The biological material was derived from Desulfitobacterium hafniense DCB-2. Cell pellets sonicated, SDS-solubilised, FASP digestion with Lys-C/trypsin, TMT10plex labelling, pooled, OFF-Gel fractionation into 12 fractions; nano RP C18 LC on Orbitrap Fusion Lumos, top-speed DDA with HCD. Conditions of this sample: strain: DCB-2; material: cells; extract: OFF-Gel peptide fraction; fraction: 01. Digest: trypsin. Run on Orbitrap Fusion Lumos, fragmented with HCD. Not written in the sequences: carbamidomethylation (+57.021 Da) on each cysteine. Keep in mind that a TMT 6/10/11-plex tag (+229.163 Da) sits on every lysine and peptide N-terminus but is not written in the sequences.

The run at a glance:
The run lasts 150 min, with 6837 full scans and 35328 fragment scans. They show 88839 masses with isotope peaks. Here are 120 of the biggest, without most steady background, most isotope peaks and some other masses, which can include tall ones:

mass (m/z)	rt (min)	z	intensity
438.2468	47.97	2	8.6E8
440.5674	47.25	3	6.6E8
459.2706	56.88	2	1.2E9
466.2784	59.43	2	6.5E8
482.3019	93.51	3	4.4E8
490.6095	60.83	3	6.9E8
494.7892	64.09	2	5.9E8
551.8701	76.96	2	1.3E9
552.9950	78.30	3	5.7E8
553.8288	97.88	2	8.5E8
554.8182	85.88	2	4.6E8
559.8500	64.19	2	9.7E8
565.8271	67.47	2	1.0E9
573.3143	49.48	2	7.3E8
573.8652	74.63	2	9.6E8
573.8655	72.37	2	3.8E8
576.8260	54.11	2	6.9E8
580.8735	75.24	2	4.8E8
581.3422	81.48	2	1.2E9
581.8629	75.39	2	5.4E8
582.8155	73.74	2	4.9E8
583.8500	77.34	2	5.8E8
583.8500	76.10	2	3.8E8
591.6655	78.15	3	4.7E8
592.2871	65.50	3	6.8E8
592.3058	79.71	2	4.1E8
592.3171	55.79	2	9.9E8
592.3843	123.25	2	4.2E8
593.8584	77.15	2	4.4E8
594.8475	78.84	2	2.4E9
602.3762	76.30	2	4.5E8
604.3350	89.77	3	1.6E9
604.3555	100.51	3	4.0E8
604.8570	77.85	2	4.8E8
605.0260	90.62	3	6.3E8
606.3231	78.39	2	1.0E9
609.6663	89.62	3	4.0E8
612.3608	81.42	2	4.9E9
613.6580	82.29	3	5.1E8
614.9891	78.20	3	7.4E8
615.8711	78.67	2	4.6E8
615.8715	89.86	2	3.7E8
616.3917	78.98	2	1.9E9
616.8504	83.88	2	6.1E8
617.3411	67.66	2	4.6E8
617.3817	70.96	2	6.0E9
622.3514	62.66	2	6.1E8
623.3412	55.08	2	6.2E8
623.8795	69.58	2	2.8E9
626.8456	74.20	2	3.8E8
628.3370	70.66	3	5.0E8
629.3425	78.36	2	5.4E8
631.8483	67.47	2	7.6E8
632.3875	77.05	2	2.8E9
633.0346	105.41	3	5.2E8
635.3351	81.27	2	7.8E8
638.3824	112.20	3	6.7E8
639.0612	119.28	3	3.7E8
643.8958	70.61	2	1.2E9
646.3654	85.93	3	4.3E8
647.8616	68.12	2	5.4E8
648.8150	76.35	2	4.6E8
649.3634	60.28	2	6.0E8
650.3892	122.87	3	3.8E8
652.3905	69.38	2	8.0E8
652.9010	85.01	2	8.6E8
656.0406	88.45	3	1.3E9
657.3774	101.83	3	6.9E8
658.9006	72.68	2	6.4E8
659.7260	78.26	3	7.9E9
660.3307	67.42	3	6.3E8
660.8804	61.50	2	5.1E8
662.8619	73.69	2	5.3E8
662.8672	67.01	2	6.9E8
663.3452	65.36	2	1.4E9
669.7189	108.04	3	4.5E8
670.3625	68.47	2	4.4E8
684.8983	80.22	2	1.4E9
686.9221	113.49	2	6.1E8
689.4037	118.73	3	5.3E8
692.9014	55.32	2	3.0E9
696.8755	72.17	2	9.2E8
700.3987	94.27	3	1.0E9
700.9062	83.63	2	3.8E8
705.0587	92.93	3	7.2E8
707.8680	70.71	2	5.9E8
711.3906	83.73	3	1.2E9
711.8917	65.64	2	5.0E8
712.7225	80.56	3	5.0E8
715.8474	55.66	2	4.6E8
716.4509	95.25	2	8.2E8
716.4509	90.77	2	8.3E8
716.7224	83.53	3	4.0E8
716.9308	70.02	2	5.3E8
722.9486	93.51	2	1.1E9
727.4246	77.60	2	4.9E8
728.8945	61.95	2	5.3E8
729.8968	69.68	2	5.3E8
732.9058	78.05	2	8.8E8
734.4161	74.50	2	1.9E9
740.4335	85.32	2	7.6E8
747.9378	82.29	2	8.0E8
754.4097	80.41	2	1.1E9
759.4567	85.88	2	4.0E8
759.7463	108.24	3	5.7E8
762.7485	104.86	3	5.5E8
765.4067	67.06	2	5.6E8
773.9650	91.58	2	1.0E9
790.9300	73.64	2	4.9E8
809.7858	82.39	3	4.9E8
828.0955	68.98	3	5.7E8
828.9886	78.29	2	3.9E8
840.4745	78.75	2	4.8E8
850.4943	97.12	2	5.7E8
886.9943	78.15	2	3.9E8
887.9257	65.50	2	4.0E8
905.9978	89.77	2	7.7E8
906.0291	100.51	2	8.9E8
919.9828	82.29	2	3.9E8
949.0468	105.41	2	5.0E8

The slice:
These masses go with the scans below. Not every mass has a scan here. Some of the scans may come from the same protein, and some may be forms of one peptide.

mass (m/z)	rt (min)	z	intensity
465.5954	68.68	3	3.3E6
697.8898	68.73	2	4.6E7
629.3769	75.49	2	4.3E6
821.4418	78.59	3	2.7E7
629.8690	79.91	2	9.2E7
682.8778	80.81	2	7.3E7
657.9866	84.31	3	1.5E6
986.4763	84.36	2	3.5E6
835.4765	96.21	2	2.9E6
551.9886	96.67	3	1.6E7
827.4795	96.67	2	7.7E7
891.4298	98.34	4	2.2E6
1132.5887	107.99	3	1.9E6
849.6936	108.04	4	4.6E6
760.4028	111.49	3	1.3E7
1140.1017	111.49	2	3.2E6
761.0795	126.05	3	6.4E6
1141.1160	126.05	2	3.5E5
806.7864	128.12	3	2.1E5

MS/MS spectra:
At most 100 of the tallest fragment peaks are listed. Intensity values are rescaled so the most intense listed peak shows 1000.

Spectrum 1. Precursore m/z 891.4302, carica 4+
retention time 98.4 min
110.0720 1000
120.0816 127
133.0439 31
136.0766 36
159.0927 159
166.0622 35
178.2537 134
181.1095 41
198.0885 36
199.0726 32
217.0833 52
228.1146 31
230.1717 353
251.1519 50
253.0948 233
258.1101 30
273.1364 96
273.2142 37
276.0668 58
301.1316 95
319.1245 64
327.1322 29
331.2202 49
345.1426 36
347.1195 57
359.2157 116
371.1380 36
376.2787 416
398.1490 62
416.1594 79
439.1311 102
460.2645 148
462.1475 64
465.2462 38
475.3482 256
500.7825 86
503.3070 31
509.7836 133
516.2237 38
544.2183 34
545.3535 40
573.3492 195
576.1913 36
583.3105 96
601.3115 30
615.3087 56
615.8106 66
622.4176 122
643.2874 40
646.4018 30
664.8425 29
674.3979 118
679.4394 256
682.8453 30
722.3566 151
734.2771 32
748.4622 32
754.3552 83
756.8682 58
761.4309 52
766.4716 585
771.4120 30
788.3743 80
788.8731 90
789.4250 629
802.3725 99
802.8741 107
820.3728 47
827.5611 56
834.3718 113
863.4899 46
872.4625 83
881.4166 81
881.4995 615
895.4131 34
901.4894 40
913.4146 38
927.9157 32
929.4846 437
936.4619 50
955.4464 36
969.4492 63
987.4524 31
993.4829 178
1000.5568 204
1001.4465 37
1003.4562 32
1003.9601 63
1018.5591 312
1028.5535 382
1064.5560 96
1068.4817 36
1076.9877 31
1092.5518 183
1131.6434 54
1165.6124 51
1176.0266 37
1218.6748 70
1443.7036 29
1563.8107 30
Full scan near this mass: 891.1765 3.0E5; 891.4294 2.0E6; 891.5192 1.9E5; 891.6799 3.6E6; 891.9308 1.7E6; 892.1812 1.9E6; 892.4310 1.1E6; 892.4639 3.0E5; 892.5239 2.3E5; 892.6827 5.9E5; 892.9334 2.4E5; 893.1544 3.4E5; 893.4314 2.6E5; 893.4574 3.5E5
Call: ETLTDM(ox)GVHYDCWFSEQSLHDSGFVK [0.99]
Protein: Arginine--tRNA ligase (argS, B8FZ89)
Fragment annotation: 110.0720 immonium H; 120.0816 immonium F; 133.0439 immonium C(cam); 136.0766 immonium Y; 159.0927 immonium W; 199.0726 int(TD-18); 217.0833 int(TD); 230.1717 whole tag; 251.1519 int(LH); 253.0948 int(HD); 258.1101 int(EQ); 273.1364 int(HY-28); 276.0668 int(DC); 301.1316 int(HY); 319.1245 int(CW-28); 327.1322 int(SEQ-18); 331.2202 a1; 345.1426 int(SEQ); 347.1195 int(CW); 359.2157 b1; 376.2787 y1; 416.1594 int(HYD); 439.1311 int(YDC); 460.2645 b2; 462.1475 int(DCW); 475.3482 y2; 500.7825 y7-18(2+); 509.7836 y7(2+); 545.3535 a3; 573.3492 b3; 576.1913 int(HYDC); 615.3087 b9(2+); 615.8106 b9(2+) 13C; 622.4176 y3; 646.4018 a4; 674.3979 b4; 679.4394 y4; 748.4622 y5-18; 754.3552 b11(2+); 761.4309 a5; 766.4716 y5; 771.4120 b5-18; 789.4250 b5; 834.3718 b12(2+); 863.4899 y6-18; 872.4625 b6-64; 881.4995 y6; 929.4846 b7-64; 936.4619 b6; 993.4829 b7; 1000.5568 y7-18; 1018.5591 y7; 1028.5535 b8-64; 1064.5560 a8; 1092.5518 b8; 1131.6434 y8; 1165.6124 b9-64; 1218.6748 y9; 1443.7036 b11-64

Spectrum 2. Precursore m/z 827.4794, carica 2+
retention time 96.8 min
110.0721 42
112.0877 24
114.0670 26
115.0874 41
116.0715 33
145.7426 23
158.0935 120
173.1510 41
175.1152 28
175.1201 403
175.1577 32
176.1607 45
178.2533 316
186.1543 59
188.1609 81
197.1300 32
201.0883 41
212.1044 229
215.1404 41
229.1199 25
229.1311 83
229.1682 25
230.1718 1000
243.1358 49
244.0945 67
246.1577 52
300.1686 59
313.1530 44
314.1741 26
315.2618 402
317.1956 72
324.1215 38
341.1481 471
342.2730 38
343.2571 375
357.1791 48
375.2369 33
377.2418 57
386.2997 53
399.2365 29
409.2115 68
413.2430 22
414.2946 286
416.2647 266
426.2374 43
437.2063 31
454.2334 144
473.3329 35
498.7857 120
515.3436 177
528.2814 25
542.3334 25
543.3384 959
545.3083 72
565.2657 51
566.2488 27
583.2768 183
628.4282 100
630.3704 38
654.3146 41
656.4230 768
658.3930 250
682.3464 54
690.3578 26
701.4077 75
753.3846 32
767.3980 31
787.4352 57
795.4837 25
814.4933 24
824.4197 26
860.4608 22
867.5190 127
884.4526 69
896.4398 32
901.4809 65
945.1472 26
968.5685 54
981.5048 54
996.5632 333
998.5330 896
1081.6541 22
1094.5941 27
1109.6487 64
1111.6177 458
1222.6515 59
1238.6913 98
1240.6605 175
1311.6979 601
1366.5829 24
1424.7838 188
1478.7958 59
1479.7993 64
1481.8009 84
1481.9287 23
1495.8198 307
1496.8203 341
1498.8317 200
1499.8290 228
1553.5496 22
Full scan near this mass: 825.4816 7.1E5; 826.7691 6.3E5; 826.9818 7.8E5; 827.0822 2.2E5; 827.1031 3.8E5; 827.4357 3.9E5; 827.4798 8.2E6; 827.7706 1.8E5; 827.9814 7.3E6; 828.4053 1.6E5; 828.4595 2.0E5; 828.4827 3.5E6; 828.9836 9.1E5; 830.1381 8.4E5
Call: IAELPNEIEVAAR [0.99]
Protein: Arginine--tRNA ligase (argS, B8FZ89)
Fragment annotation: 112.0877 immonium R-17; 158.0935 y1-17; 175.1201 y1; 201.0883 int(AE); 212.1044 int(PN); 215.1404 int(EL-28); 229.1199 int(EV); 229.1311 y2-17; 230.1718 whole tag; 243.1358 int(EL); 244.0945 int(NE); 246.1577 y2; 300.1686 y3-17; 314.1741 int(AEL); 315.2618 a1; 317.1956 y3; 341.1481 int(PNE); 343.2571 b1; 357.1791 int(NEI); 386.2997 a2; 399.2365 y4-17; 413.2430 int(IEVA); 414.2946 b2; 416.2647 y4; 454.2334 int(ELPN); 515.3436 a3; 528.2814 y5-17; 543.3384 b3; 545.3083 y5; 583.2768 int(PNEIE); 628.4282 a4; 656.4230 b4; 658.3930 y6; 682.3464 int(PNEIEV); 787.4352 y7; 867.5190 b6; 884.4526 y8-17; 901.4809 y8; 968.5685 a7; 981.5048 y9-17; 996.5632 b7; 998.5330 y9; 1081.6541 a8; 1094.5941 y10-17; 1109.6487 b8; 1111.6177 y10; 1222.6515 y11-18; 1238.6913 b9; 1240.6605 y11; 1311.6979 y12

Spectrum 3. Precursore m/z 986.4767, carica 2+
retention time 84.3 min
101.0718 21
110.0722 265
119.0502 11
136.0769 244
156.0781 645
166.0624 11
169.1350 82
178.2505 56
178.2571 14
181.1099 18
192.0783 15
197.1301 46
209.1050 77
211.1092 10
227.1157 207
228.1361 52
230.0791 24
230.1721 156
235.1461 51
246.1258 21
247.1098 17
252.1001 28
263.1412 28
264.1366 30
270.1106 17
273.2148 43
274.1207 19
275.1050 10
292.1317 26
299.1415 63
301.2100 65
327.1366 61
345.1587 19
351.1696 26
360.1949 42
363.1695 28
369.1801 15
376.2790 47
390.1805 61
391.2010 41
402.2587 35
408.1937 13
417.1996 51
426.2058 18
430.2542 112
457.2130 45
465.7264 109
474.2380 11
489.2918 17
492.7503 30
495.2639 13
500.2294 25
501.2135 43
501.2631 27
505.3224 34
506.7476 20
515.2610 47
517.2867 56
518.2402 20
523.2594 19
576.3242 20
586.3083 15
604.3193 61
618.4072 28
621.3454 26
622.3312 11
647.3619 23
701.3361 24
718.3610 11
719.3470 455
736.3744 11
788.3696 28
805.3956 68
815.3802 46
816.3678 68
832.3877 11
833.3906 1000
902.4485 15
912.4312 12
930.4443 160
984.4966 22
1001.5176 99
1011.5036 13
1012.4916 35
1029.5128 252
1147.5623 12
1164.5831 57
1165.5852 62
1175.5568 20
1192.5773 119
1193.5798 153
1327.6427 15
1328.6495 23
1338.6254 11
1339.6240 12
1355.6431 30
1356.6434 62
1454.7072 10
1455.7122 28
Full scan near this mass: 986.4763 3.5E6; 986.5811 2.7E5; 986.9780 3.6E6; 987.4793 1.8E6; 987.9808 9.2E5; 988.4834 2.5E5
Call: AESSDNPVYYVQYAH [0.99]
Protein: Arginine--tRNA ligase (argS, B8FZ89)
Fragment annotation: 101.0718 immonium Q; 110.0722 immonium H; 136.0769 immonium Y; 156.0781 y1; 169.1350 int(PV-28); 197.1301 int(PV); 209.1050 y2-18; 227.1157 y2; 228.1361 int(VQ); 230.0791 int(DN); 230.1721 whole tag; 235.1461 int(VY-28); 263.1412 int(VY); 264.1366 int(QY-28); 273.2148 a1; 292.1317 int(QY); 299.1415 int(YY-28); 301.2100 b1; 327.1366 int(YY); 360.1949 int(PVY); 363.1695 int(QYA); 390.1805 y3; 391.2010 int(YVQ); 402.2587 a2; 426.2058 int(VYY); 430.2542 b2; 474.2380 int(NPVY); 489.2918 a3; 500.2294 y4-18; 501.2135 y4-17; 517.2867 b3; 518.2402 y4; 523.2594 int(PVYY); 576.3242 a4; 586.3083 b4-18; 604.3193 b4; 622.3312 int(PVYYV); 701.3361 b5-18; 719.3470 b5; 805.3956 a6; 815.3802 b6-18; 816.3678 b6-17; 833.3906 b6; 902.4485 a7; 912.4312 b7-18; 930.4443 b7; 1001.5176 a8; 1011.5036 b8-18; 1012.4916 b8-17; 1029.5128 b8; 1164.5831 a9; 1165.5852 a9 13C; 1175.5568 b9-17; 1192.5773 b9; 1193.5798 b9 13C; 1327.6427 a10; 1328.6495 a10 13C; 1338.6254 b10-17; 1339.6240 b10-17 13C; 1355.6431 b10; 1454.7072 b11

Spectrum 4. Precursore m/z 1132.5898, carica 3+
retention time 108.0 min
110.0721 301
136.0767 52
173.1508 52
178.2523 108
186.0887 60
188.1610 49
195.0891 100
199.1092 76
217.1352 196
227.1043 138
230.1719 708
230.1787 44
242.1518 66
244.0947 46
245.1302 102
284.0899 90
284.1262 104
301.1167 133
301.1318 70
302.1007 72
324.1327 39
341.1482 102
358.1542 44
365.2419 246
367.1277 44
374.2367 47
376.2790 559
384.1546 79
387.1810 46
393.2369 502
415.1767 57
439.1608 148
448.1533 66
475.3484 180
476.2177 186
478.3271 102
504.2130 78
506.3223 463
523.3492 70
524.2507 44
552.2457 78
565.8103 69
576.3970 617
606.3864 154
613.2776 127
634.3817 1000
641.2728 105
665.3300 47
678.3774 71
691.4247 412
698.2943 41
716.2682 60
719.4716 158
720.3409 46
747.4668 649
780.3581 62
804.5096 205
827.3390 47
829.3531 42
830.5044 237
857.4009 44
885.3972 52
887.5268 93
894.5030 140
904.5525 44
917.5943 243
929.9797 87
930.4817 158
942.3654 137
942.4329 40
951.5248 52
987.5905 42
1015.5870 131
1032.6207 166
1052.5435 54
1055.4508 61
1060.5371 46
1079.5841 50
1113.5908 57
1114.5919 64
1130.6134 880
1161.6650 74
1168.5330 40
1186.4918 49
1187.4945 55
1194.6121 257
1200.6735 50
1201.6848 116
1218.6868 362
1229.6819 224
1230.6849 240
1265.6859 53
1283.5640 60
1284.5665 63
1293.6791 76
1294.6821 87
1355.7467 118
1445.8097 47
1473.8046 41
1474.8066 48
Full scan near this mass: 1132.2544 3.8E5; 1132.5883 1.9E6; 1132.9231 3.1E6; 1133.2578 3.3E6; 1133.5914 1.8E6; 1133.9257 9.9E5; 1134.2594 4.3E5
Call: YLQLM(ox)GQDVPFPEGGYHGEDLIDTVK [0.99]
Protein: Arginine--tRNA ligase (argS, B8FZ89)
Fragment annotation: 110.0721 immonium H; 136.0767 immonium Y; 186.0887 int(GQ); 195.0891 int(HG); 199.1092 int(PE-28); 217.1352 int(PF-28); 227.1043 int(PE); 230.1719 whole tag; 242.1518 int(LQ); 244.0947 int(QD); 245.1302 int(PF); 284.0899 int(GED-18); 284.1262 int(PEG); 301.1167 int(GQD); 301.1318 int(YH); 302.1007 int(GED); 324.1327 int(HGE); 341.1482 int(PEGG); 358.1542 int(GYH); 365.2419 a1; 376.2790 y1; 393.2369 b1; 415.1767 int(GGYH); 439.1608 int(HGED); 448.1533 int(M(ox)GQD); 475.3484 y2; 478.3271 a2; 504.2130 int(PEGGY); 506.3223 b2; 576.3970 y3; 606.3864 a3; 634.3817 b3; 641.2728 int(PEGGYH); 678.3774 y10(2+); 691.4247 y4; 719.4716 a4; 747.4668 b4; 804.5096 y5; 830.5044 b5-64; 887.5268 b6-64; 894.5030 b5; 917.5943 y6; 929.9797 y15(2+); 930.4817 y15(2+) 13C; 951.5248 b6; 1015.5870 y7-17; 1032.6207 y7; 1079.5841 b7; 1130.6134 b8-64; 1161.6650 y8; 1194.6121 b8; 1200.6735 y9-18; 1218.6868 y9; 1229.6819 b9-64; 1230.6849 b9-64 13C; 1265.6859 a9; 1293.6791 b9; 1294.6821 b9 13C; 1355.7467 y10; 1473.8046 b11-64; 1474.8066 b11-64 13C

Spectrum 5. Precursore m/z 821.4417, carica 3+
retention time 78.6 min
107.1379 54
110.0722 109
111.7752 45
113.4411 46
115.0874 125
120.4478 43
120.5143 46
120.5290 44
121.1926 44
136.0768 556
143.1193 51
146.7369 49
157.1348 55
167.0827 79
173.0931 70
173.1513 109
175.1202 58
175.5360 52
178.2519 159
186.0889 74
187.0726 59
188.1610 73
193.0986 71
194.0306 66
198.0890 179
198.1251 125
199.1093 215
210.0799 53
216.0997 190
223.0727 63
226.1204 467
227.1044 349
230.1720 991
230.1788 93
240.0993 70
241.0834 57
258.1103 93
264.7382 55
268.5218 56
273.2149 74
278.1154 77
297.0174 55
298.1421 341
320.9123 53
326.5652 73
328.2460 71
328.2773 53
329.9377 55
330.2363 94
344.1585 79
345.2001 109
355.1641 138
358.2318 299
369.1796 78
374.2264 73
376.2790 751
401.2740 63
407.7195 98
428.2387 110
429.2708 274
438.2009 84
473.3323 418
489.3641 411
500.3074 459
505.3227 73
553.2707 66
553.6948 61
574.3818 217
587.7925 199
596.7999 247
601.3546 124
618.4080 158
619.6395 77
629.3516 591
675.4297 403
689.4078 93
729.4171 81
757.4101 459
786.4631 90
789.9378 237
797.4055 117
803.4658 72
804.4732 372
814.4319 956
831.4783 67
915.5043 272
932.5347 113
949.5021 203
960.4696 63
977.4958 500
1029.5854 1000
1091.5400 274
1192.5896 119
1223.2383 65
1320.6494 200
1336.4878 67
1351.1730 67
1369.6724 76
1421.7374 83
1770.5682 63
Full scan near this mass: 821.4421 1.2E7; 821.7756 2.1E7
Call: QAAEQGYNTAGIPQEGELK [0.99]
Protein: Arginine--tRNA ligase (argS, B8FZ89)
Fragment annotation: 136.0768 immonium Y; 173.0931 int(TA); 186.0889 int(QG); 187.0726 int(EG); 198.0890 int(NT-18); 198.1251 int(PQ-28); 216.0997 int(NT); 226.1204 int(PQ); 230.1720 whole tag; 240.0993 int(EQ-18); 258.1103 int(EQ); 278.1154 int(YN); 330.2363 a1; 344.1585 int(NTAG); 355.1641 int(PQE); 358.2318 b1; 376.2790 y1; 401.2740 a2; 429.2708 b2; 489.3641 y2; 500.3074 b3; 601.3546 a4; 618.4080 y3; 629.3516 b4; 675.4297 y4; 729.4171 a5; 757.4101 b5; 786.4631 y5-18; 797.4055 b6-17; 804.4732 y5; 814.4319 b6; 915.5043 y6-17; 932.5347 y6; 949.5021 a7; 960.4696 b7-17; 977.4958 b7; 1029.5854 y7; 1091.5400 b8; 1192.5896 b9; 1320.6494 b11

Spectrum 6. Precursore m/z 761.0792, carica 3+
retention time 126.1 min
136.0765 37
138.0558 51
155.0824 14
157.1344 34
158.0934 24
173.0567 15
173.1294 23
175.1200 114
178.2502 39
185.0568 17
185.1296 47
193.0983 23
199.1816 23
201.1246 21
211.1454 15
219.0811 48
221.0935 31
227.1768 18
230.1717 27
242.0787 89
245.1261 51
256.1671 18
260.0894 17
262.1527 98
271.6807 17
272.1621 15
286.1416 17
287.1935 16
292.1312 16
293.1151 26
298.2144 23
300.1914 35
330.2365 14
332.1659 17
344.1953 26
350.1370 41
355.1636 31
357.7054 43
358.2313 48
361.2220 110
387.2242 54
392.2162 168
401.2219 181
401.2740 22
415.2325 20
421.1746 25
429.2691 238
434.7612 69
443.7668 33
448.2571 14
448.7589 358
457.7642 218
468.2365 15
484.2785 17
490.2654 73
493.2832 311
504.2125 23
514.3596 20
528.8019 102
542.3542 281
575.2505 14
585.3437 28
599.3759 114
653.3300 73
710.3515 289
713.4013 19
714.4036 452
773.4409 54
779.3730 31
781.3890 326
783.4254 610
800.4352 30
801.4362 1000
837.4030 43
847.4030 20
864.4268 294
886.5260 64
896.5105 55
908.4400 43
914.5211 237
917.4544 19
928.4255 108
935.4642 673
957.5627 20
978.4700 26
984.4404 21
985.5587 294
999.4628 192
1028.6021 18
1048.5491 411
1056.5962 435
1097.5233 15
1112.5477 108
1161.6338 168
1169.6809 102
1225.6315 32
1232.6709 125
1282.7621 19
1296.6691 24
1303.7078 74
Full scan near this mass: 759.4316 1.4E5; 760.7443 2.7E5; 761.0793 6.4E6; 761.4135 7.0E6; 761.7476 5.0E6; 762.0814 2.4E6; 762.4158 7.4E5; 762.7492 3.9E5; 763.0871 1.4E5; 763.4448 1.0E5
Call: GAALGDSLAALLAM(ox)AGYEVSR [0.99]
Protein: Arginine--tRNA ligase (argS, B8FZ89)
Fragment annotation: 136.0765 immonium Y; 157.1344 int(AL-28); 158.0934 y1-17; 173.0567 int(GD); 173.1294 int(SL-28); 175.1200 y1; 185.1296 int(AL); 193.0983 int(GY-28); 199.1816 int(LL-28); 201.1246 int(SL); 219.0811 int(AM(ox)); 221.0935 int(GY); 227.1768 int(LL); 230.1717 whole tag; 242.0787 int(GDS-18); 245.1261 y2-17; 256.1671 int(AAL); 260.0894 int(GDS); 262.1527 y2; 272.1621 int(SLA); 286.1416 int(LGD); 287.1935 b1; 292.1312 int(AGY); 293.1151 int(YE); 298.2144 int(ALL); 330.2365 a2; 332.1659 int(LAM(ox)); 344.1953 y3-17; 350.1370 int(GYE); 358.2313 b2; 361.2220 y3; 401.2740 a3; 421.1746 int(AGYE); 429.2691 b3; 490.2654 y4; 514.3596 a4; 542.3542 b4; 599.3759 b5; 653.3300 y5; 710.3515 y6; 714.4036 b6; 773.4409 a7; 781.3890 y7; 783.4254 b7-18; 801.4362 b7; 864.4268 y8-64; 886.5260 a8; 896.5105 b8-18; 914.5211 b8; 928.4255 y8; 935.4642 y9-64; 957.5627 a9; 985.5587 b9; 999.4628 y9; 1028.6021 a10; 1048.5491 y10-64; 1056.5962 b10; 1112.5477 y10; 1161.6338 y11-64; 1169.6809 b11; 1225.6315 y11; 1232.6709 y12-64; 1282.7621 b12; 1296.6691 y12; 1303.7078 y13-64

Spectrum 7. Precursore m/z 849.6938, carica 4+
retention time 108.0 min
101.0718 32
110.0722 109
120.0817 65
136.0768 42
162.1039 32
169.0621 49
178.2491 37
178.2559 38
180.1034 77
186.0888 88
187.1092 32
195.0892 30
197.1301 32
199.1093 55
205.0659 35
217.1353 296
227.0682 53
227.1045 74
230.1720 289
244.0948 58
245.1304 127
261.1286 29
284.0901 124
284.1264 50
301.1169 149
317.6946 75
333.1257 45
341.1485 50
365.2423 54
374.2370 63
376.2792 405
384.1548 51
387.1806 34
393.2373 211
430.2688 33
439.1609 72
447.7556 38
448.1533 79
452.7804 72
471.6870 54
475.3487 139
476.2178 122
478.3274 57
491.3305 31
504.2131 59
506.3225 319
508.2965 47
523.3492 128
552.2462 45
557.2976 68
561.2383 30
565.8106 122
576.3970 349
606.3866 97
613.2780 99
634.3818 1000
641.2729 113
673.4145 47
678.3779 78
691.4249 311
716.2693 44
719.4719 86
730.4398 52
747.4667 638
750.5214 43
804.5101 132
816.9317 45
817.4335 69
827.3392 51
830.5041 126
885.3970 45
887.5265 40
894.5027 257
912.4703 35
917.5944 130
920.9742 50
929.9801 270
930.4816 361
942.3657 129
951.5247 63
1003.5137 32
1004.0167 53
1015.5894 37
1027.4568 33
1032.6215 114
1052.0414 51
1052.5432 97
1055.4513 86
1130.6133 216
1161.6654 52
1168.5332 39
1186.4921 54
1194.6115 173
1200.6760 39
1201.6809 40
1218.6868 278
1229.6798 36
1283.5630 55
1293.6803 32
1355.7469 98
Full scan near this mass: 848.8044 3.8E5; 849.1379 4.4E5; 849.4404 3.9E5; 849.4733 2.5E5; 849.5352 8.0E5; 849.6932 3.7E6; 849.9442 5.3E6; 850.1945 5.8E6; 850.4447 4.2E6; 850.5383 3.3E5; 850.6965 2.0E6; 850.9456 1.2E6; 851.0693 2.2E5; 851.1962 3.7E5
Same neutral mass as scan 4, in a different charge state and at about the same time. Recurring here: that scan's y5, y6, y7, y8, y9, y10, y10(2+) and y15(2+).
Call: YLQLM(ox)GQDVPFPEGGYHGEDLIDTVK [0.99]
Protein: Arginine--tRNA ligase (argS, B8FZ89)
Fragment annotation: 101.0718 immonium Q; 110.0722 immonium H; 120.0817 immonium F; 136.0768 immonium Y; 186.0888 int(GQ); 195.0892 int(HG); 197.1301 int(VP); 199.1093 int(PE-28); 205.0659 int(M(ox)G); 217.1353 int(PF-28); 227.1045 int(PE); 230.1720 whole tag; 244.0948 int(QD); 245.1304 int(PF); 261.1286 int(LM(ox)); 284.1264 int(PEG); 301.1169 int(GQD); 333.1257 int(M(ox)GQ); 341.1485 int(PEGG); 365.2423 a1; 376.2792 y1; 393.2373 b1; 439.1609 int(HGED); 448.1533 int(M(ox)GQD); 475.3487 y2; 478.3274 a2; 504.2131 int(PEGGY); 506.3225 b2; 508.2965 y7-17(2+); 576.3970 y3; 606.3866 a3; 634.3818 b3; 641.2729 int(PEGGYH); 673.4145 y4-18; 678.3779 y10(2+); 691.4249 y4; 719.4719 a4; 730.4398 b4-17; 747.4667 b4; 804.5101 y5; 816.9317 y13(2+); 817.4335 y13(2+) 13C; 830.5041 b5-64; 887.5265 b6-64; 894.5027 b5; 917.5944 y6; 920.9742 y15-18(2+); 929.9801 y15(2+); 930.4816 y15(2+) 13C; 951.5247 b6; 1003.5137 y16(2+); 1004.0167 y16(2+) 13C; 1015.5894 y7-17; 1032.6215 y7; 1052.0414 y17(2+); 1052.5432 y17(2+) 13C; 1130.6133 b8-64; 1161.6654 y8; 1194.6115 b8; 1200.6760 y9-18; 1201.6809 y9-18 13C; 1218.6868 y9; 1229.6798 b9-64; 1293.6803 b9; 1355.7469 y10

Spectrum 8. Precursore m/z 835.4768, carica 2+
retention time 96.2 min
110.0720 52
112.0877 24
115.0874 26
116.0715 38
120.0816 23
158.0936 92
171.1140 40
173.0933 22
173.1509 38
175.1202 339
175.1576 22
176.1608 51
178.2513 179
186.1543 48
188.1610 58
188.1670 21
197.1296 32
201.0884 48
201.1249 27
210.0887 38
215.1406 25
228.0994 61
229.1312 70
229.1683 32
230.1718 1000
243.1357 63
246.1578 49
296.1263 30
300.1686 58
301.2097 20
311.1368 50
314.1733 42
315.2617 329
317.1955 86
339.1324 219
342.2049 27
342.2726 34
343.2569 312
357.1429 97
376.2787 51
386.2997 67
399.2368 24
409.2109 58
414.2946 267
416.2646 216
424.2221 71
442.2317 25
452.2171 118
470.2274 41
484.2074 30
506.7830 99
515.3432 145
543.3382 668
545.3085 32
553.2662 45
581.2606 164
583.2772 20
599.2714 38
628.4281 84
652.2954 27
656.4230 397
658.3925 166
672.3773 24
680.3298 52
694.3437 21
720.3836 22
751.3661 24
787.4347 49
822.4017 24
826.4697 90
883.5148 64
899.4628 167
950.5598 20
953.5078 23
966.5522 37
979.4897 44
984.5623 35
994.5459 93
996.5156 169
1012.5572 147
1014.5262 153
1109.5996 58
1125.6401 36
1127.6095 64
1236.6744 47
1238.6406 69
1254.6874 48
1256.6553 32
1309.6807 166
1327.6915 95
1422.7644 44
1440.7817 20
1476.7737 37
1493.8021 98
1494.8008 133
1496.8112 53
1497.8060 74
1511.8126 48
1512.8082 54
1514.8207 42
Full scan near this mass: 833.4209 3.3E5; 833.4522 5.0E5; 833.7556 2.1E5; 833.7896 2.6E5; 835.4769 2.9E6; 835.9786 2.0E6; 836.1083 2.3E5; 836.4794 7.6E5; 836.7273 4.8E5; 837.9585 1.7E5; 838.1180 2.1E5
Compared with scan 2, the neutral mass is about 15.99 Da heavier. Recurring here: scan 2's b4, y1, y2, y3, y4, y5, y6 and y7. Shifted by that mass: scan 2's b6 to 883.5148, b7 to 1012.5572, b8 to 1125.6401, b9 to 1254.6874, y9 to 1014.5262.
Call: IAELP(ox)NEIEVAAR [0.75]
Protein: Arginine--tRNA ligase (argS, B8FZ89), if the peptide is right
Fragment annotation: 112.0877 immonium R-17; 158.0936 y1-17; 171.1140 int(VA); 173.0933 int(AE-28); 175.1202 y1; 201.0884 int(AE); 215.1406 int(EL-28); 228.0994 int(P(ox)N); 229.1312 y2-17; 230.1718 whole tag; 243.1357 int(EL); 246.1578 y2; 300.1686 y3-17; 314.1733 int(AEL); 315.2617 a1; 317.1955 y3; 339.1324 int(P(ox)NE-18); 342.2049 int(IEV); 343.2569 b1; 357.1429 int(P(ox)NE); 386.2997 a2; 399.2368 y4-17; 414.2946 b2; 416.2646 y4; 470.2274 int(ELP(ox)N); 515.3432 a3; 543.3382 b3; 545.3085 y5; 599.2714 int(P(ox)NEIE); 628.4281 a4; 656.4230 b4; 658.3925 y6; 787.4347 y7; 826.4697 precursor-18(2+); 883.5148 b6; 984.5623 a7; 994.5459 b7-18; 996.5156 y9-18; 1012.5572 b7; 1014.5262 y9; 1109.5996 y10-18; 1125.6401 b8; 1127.6095 y10; 1236.6744 b9-18; 1238.6406 y11-18; 1254.6874 b9; 1256.6553 y11; 1309.6807 y12-18; 1327.6915 y12

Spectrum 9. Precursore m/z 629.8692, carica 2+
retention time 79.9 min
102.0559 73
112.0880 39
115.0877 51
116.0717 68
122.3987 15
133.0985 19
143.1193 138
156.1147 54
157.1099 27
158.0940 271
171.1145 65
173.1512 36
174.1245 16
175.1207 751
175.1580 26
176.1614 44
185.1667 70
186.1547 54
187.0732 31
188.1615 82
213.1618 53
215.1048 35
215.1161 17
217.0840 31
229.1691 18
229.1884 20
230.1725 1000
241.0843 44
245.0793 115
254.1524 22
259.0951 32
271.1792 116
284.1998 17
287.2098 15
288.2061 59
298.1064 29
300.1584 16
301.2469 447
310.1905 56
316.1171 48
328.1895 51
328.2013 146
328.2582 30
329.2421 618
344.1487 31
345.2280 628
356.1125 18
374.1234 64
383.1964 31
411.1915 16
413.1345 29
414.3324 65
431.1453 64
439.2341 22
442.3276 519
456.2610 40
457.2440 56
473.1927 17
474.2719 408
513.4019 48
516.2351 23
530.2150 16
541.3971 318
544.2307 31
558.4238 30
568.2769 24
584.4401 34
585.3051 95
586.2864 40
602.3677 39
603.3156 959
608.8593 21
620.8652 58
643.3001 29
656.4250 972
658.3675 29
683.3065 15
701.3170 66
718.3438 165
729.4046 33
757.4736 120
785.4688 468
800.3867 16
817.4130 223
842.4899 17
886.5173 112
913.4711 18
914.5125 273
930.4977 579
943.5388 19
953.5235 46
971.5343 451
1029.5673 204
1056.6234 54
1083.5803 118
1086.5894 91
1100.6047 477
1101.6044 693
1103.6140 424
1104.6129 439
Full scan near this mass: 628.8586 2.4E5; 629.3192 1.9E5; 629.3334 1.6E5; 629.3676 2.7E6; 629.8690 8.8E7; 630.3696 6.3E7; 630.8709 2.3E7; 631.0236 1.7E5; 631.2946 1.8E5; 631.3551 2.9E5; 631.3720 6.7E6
Call: VLVDEEGLR [0.99]
Protein: Arginine--tRNA ligase (argS, B8FZ89)
Fragment annotation: 102.0559 immonium E; 112.0880 immonium R-17; 143.1193 int(GL-28); 157.1099 y1-18; 158.0940 y1-17; 171.1145 int(GL); 175.1207 y1; 185.1667 int(LV-28); 187.0732 int(EG); 213.1618 int(LV); 215.1048 int(VD); 217.0840 int(DE-28); 230.1725 whole tag; 241.0843 int(EE-18); 245.0793 int(DE); 259.0951 int(EE); 271.1792 y2-17; 288.2061 y2; 298.1064 int(EEG-18); 300.1584 int(EGL); 301.2469 a1; 316.1171 int(EEG); 328.1895 int(LVD); 328.2013 y3-17; 329.2421 b1; 344.1487 int(VDE); 345.2280 y3; 356.1125 int(DEE-18); 374.1234 int(DEE); 414.3324 a2; 431.1453 int(DEEG); 442.3276 b2; 456.2610 y4-18; 457.2440 y4-17; 473.1927 int(VDEE); 474.2719 y4; 513.4019 a3; 541.3971 b3; 585.3051 y5-18; 586.2864 y5-17; 603.3156 y5; 620.8652 precursor-18(2+); 656.4250 b4; 701.3170 y6-17; 718.3438 y6; 757.4736 a5; 785.4688 b5; 800.3867 y7-17; 817.4130 y7; 886.5173 a6; 913.4711 y8-17; 914.5125 b6; 930.4977 y8; 943.5388 a7; 953.5235 b7-18; 971.5343 b7

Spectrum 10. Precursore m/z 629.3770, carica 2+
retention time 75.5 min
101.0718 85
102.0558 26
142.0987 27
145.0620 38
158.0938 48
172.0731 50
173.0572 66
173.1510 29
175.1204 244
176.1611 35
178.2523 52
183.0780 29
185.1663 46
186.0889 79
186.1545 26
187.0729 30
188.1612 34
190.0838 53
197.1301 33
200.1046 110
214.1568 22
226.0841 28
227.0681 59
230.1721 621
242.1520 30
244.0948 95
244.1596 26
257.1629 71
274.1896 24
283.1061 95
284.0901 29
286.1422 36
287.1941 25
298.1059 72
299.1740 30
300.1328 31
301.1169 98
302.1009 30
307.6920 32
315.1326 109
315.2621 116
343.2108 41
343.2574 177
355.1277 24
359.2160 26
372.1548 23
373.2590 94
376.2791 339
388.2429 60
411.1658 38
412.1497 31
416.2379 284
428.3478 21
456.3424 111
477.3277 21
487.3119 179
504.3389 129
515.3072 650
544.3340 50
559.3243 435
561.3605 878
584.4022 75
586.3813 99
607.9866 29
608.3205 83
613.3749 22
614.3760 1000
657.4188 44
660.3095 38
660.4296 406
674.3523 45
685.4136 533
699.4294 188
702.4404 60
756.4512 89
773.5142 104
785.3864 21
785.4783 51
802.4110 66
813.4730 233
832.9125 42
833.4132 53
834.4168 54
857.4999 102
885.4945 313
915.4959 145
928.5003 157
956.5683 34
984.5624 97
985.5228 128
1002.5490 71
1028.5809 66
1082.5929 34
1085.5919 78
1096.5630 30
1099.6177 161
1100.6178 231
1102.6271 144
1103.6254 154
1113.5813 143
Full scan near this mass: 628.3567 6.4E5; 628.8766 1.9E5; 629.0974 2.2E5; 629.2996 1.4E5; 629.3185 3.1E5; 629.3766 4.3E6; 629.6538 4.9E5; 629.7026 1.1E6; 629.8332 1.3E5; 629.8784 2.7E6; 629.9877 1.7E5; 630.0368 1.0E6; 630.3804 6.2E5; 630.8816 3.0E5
Call: LIQN(deam)GEVVR [0.99]
Protein: Arginine--tRNA ligase (argS, B8FZ89)
Fragment annotation: 101.0718 immonium Q; 102.0558 immonium E; 158.0938 y1-17; 175.1204 y1; 230.1721 whole tag; 257.1629 y2-17; 274.1896 y2; 284.0901 int(N(deam)GE-18); 286.1422 int(GEV); 301.1169 int(QN(deam)G); 302.1009 int(N(deam)GE); 315.2621 a1; 343.2574 b1; 373.2590 y3; 428.3478 a2; 456.3424 b2; 559.3243 y5; 584.4022 b3; 674.3523 y6; 699.4294 b4; 756.4512 b5; 785.3864 y7-17; 802.4110 y7; 857.4999 a6; 885.4945 b6; 915.4959 y8; 956.5683 a7; 984.5624 b7

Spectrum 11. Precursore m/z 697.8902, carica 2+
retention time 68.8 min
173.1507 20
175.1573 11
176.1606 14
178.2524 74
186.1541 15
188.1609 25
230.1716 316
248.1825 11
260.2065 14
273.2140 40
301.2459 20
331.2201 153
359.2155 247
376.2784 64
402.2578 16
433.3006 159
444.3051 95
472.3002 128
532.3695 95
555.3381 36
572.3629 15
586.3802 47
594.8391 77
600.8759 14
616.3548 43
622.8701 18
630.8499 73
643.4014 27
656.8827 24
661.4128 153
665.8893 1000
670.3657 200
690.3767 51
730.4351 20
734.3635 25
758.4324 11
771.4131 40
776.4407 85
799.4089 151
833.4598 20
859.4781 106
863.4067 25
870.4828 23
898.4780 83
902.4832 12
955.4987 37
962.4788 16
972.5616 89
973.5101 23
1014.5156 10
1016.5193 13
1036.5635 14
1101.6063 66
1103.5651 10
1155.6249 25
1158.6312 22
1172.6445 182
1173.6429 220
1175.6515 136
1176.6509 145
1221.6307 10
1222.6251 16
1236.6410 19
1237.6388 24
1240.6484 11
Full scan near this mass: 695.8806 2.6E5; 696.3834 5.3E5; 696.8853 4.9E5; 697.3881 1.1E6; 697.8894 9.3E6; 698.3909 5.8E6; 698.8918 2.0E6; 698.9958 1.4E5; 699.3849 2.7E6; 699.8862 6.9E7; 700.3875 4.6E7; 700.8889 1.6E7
Call: ELM(ox)DEVGK [0.99]
Protein: Arginine--tRNA ligase (argS, B8FZ89)
Fragment annotation: 230.1716 whole tag; 331.2201 a1; 359.2155 b1; 376.2784 y1; 433.3006 y2; 444.3051 a2; 472.3002 b2; 532.3695 y3; 555.3381 b3-64; 643.4014 y4-18; 661.4128 y4; 665.8893 precursor-64(2+); 670.3657 b4-64; 734.3635 b4; 758.4324 y5-18; 776.4407 y5; 799.4089 b5-64; 859.4781 y6-64; 863.4067 b5; 898.4780 b6-64; 955.4987 b7-64; 962.4788 b6; 972.5616 y7-64; 1036.5635 y7

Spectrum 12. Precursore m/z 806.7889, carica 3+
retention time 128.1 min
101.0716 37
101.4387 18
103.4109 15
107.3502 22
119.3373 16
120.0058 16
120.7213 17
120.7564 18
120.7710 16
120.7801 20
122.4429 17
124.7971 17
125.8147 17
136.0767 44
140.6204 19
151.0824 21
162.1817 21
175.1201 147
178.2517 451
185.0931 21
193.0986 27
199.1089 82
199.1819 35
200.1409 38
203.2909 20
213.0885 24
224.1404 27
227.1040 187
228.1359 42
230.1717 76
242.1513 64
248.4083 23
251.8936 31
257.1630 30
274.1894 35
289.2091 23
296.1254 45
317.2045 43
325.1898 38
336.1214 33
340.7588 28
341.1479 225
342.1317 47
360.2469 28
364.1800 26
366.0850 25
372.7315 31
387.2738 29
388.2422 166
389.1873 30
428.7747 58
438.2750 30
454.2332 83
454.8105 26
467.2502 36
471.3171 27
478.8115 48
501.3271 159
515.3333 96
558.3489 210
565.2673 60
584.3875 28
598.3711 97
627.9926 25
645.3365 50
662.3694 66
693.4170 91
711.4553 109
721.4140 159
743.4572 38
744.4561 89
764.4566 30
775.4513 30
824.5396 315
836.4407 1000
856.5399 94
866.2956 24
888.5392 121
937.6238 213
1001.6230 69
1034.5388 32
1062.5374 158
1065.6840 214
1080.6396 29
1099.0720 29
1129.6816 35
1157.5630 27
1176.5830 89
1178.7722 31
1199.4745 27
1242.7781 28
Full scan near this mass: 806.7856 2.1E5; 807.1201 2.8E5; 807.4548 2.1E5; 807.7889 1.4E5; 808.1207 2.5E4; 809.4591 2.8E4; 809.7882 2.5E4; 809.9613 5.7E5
Call: SALGYDPENLQIILM(ox)QLVR [0.99]
Protein: Arginine--tRNA ligase (argS, B8FZ89)
Fragment annotation: 101.0716 immonium Q; 136.0767 immonium Y; 175.1201 y1; 185.0931 int(DP-28); 199.1089 int(PE-28); 200.1409 int(NL-28); 213.0885 int(DP); 227.1040 int(PE); 228.1359 int(NL); 230.1717 whole tag; 242.1513 int(LQ); 257.1630 y2-17; 274.1894 y2; 289.2091 a1; 317.2045 b1; 336.1214 int(GYD); 341.1479 int(PEN); 342.1317 int(DPE); 360.2469 a2; 387.2738 y3; 388.2422 b2; 389.1873 int(LM(ox)Q); 454.2332 int(PENL); 501.3271 b3; 515.3333 y4; 558.3489 b4; 598.3711 y5-64; 645.3365 y5-17; 662.3694 y5; 693.4170 a5; 711.4553 y6-64; 721.4140 b5; 775.4513 y6; 824.5396 y7-64; 836.4407 b6; 888.5392 y7; 937.6238 y8-64; 1001.6230 y8; 1034.5388 a8; 1062.5374 b8; 1065.6840 y9-64; 1129.6816 y9; 1176.5830 b9; 1178.7722 y10-64; 1242.7781 y10

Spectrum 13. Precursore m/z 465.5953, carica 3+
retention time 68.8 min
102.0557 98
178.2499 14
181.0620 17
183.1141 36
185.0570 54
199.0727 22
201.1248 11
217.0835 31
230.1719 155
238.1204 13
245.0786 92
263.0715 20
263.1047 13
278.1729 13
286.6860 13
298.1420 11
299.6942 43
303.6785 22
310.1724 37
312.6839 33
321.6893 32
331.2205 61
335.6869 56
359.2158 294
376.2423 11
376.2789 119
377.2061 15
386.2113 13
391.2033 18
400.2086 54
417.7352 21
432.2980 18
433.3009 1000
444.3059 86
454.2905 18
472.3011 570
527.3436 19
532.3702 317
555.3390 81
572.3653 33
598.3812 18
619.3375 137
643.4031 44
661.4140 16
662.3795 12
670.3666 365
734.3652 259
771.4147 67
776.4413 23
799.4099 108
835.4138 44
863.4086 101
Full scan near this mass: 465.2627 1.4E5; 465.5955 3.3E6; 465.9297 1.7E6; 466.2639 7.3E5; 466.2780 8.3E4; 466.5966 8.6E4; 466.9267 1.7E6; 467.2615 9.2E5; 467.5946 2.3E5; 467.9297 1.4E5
Same neutral mass as scan 11, in a different charge state and at about the same time. The peaks in common include that scan's b2, b4, b5, y1, y2, y3, y4 and y5.
Call: ELM(ox)DEVGK [0.99]
Protein: Arginine--tRNA ligase (argS, B8FZ89)
Fragment annotation: 102.0557 immonium E; 217.0835 int(DE-28); 230.1719 whole tag; 245.0786 int(DE); 263.0715 int(M(ox)D); 331.2205 a1; 359.2158 b1; 376.2789 y1; 433.3009 y2; 444.3059 a2; 454.2905 b2-18; 472.3011 b2; 532.3702 y3; 555.3390 b3-64; 619.3375 b3; 643.4031 y4-18; 661.4140 y4; 670.3666 b4-64; 734.3652 b4; 776.4413 y5; 799.4099 b5-64; 835.4138 a5; 863.4086 b5

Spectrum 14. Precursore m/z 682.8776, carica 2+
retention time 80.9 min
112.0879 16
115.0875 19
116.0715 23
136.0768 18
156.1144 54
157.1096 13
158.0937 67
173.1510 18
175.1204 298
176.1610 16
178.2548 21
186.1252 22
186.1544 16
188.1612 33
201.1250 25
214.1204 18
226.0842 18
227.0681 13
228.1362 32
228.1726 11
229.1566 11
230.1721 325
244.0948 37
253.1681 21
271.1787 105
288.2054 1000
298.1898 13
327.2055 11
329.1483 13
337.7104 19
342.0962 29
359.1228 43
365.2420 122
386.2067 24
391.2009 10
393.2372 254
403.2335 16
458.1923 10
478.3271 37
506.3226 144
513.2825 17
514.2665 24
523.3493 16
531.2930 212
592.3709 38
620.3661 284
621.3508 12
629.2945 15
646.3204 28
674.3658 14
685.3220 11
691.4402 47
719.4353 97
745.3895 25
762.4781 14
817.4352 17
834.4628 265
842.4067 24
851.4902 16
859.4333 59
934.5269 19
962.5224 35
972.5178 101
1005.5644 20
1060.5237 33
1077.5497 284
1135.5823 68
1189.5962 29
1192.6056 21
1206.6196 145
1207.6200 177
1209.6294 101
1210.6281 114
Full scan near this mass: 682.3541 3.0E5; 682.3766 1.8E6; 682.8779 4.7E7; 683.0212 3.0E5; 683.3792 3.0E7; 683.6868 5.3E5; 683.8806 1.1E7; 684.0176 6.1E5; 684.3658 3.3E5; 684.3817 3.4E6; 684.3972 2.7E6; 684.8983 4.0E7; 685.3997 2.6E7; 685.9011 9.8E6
Call: YLNVDQDLR [0.99]
Protein: Arginine--tRNA ligase (argS, B8FZ89)
Fragment annotation: 112.0879 immonium R-17; 136.0768 immonium Y; 157.1096 y1-18; 158.0937 y1-17; 175.1204 y1; 186.1252 int(NV-28); 214.1204 int(NV); 228.1362 int(LN); 230.1721 whole tag; 244.0948 int(DQ); 271.1787 y2-17; 288.2054 y2; 327.2055 int(LNV); 329.1483 int(NVD); 359.1228 int(DQD); 365.2420 a1; 386.2067 y3-17; 393.2372 b1; 403.2335 y3; 458.1923 int(VDQD); 478.3271 a2; 506.3226 b2; 513.2825 y4-18; 514.2665 y4-17; 531.2930 y4; 592.3709 a3; 620.3661 b3; 629.2945 y5-17; 646.3204 y5; 674.3658 precursor-17(2+); 691.4402 a4; 719.4353 b4; 745.3895 y6; 817.4352 b5-17; 834.4628 b5; 842.4067 y7-17; 859.4333 y7; 934.5269 a6; 962.5224 b6; 972.5178 y8; 1060.5237 b7-17; 1077.5497 b7

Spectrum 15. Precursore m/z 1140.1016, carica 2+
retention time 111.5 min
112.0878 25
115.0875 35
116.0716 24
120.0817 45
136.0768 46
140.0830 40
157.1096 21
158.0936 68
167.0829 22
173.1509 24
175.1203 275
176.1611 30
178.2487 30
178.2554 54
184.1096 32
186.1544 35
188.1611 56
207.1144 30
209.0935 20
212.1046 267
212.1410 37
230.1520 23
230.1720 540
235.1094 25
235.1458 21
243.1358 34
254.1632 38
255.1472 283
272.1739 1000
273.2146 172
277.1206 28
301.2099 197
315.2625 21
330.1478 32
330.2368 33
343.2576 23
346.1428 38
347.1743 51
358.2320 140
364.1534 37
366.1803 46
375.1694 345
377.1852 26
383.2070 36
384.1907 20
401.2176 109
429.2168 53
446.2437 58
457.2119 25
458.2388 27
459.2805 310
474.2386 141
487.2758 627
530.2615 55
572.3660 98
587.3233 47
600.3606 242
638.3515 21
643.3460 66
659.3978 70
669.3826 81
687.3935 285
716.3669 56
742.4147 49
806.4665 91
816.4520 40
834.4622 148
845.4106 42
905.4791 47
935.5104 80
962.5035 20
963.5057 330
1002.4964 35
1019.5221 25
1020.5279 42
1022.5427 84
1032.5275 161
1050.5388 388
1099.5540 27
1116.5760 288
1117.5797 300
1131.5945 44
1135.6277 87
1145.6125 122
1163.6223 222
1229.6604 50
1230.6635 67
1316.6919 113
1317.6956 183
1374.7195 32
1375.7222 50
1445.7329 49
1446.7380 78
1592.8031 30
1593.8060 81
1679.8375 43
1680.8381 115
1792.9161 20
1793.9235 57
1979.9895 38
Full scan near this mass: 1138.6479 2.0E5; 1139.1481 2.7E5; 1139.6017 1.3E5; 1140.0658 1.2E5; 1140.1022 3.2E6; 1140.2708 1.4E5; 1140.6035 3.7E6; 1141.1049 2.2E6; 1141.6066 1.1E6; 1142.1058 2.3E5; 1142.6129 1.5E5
Call: AGELSFESLPNYVLEEPR [0.99]
Protein: Arginine--tRNA ligase (argS, B8FZ89)
Fragment annotation: 112.0878 immonium R-17; 120.0817 immonium F; 136.0768 immonium Y; 157.1096 y1-18; 158.0936 y1-17; 175.1203 y1; 184.1096 int(PN-28); 207.1144 int(SF-28); 212.1046 int(PN); 230.1720 whole tag; 235.1094 int(SF); 243.1358 int(EL); 254.1632 y2-18; 255.1472 y2-17; 272.1739 y2; 273.2146 a1; 277.1206 int(FE); 301.2099 b1; 330.2368 a2; 346.1428 int(SFE-18); 358.2320 b2; 364.1534 int(SFE); 375.1694 int(PNY); 377.1852 int(NYV); 383.2070 y3-18; 384.1907 y3-17; 401.2176 y3; 459.2805 a3; 474.2386 int(PNYV); 487.2758 b3; 530.2615 y4; 572.3660 a4; 587.3233 int(PNYVL); 600.3606 b4; 643.3460 y5; 659.3978 a5; 669.3826 b5-18; 687.3935 b5; 716.3669 int(PNYVLE); 742.4147 y6; 806.4665 a6; 816.4520 b6-18; 834.4622 b6; 905.4791 y7; 935.5104 a7; 963.5057 b7; 1002.4964 y8-17; 1019.5221 y8; 1022.5427 a8; 1032.5275 b8-18; 1050.5388 b8; 1099.5540 y9-17; 1116.5760 y9; 1117.5797 y9 13C; 1131.5945 precursor-17(2+); 1135.6277 a9; 1145.6125 b9-18; 1163.6223 b9; 1229.6604 y10; 1230.6635 y10 13C; 1316.6919 y11; 1374.7195 b11; 1375.7222 b11 13C; 1445.7329 y12; 1446.7380 y12 13C; 1592.8031 y13; 1679.8375 y14; 1792.9161 y15

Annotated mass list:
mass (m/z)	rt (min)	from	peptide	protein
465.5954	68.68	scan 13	ELM(ox)DEVGK	argS
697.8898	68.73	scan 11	ELM(ox)DEVGK	argS
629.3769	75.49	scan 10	LIQN(deam)GEVVR	argS
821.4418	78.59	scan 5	QAAEQGYNTAGIPQEGELK	argS
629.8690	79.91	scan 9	VLVDEEGLR	argS
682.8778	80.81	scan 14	YLNVDQDLR	argS
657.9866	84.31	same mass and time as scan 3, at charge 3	AESSDNPVYYVQYAH	argS
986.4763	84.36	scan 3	AESSDNPVYYVQYAH	argS
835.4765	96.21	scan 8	IAELP(ox)NEIEVAAR (uncertain)	argS, if the peptide is right
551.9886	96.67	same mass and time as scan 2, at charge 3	IAELPNEIEVAAR	argS
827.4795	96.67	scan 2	IAELPNEIEVAAR	argS
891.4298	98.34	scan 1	ETLTDM(ox)GVHYDCWFSEQSLHDSGFVK	argS
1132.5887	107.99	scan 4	YLQLM(ox)GQDVPFPEGGYHGEDLIDTVK	argS
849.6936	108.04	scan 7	YLQLM(ox)GQDVPFPEGGYHGEDLIDTVK	argS
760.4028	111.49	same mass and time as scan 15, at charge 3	AGELSFESLPNYVLEEPR	argS
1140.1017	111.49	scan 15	AGELSFESLPNYVLEEPR	argS
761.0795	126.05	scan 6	GAALGDSLAALLAM(ox)AGYEVSR	argS
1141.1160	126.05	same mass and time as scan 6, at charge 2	GAALGDSLAALLAM(ox)AGYEVSR	argS
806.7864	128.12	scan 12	SALGYDPENLQIILM(ox)QLVR	argS

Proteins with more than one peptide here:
- Scans 1, 2, 3, 4, 5, 6, 7, 9, 10, 11, 12, 13, 14 and 15: 12 peptides of Arginine--tRNA ligase (argS, B8FZ89). These scans cover residues 25-42, 148-168, 190-215, 225-233, 251-276, 358-385, 398-405, 430-444, 453-471, 485-497 and 524-532 of its 561 residues. Scan 8 may belong here too.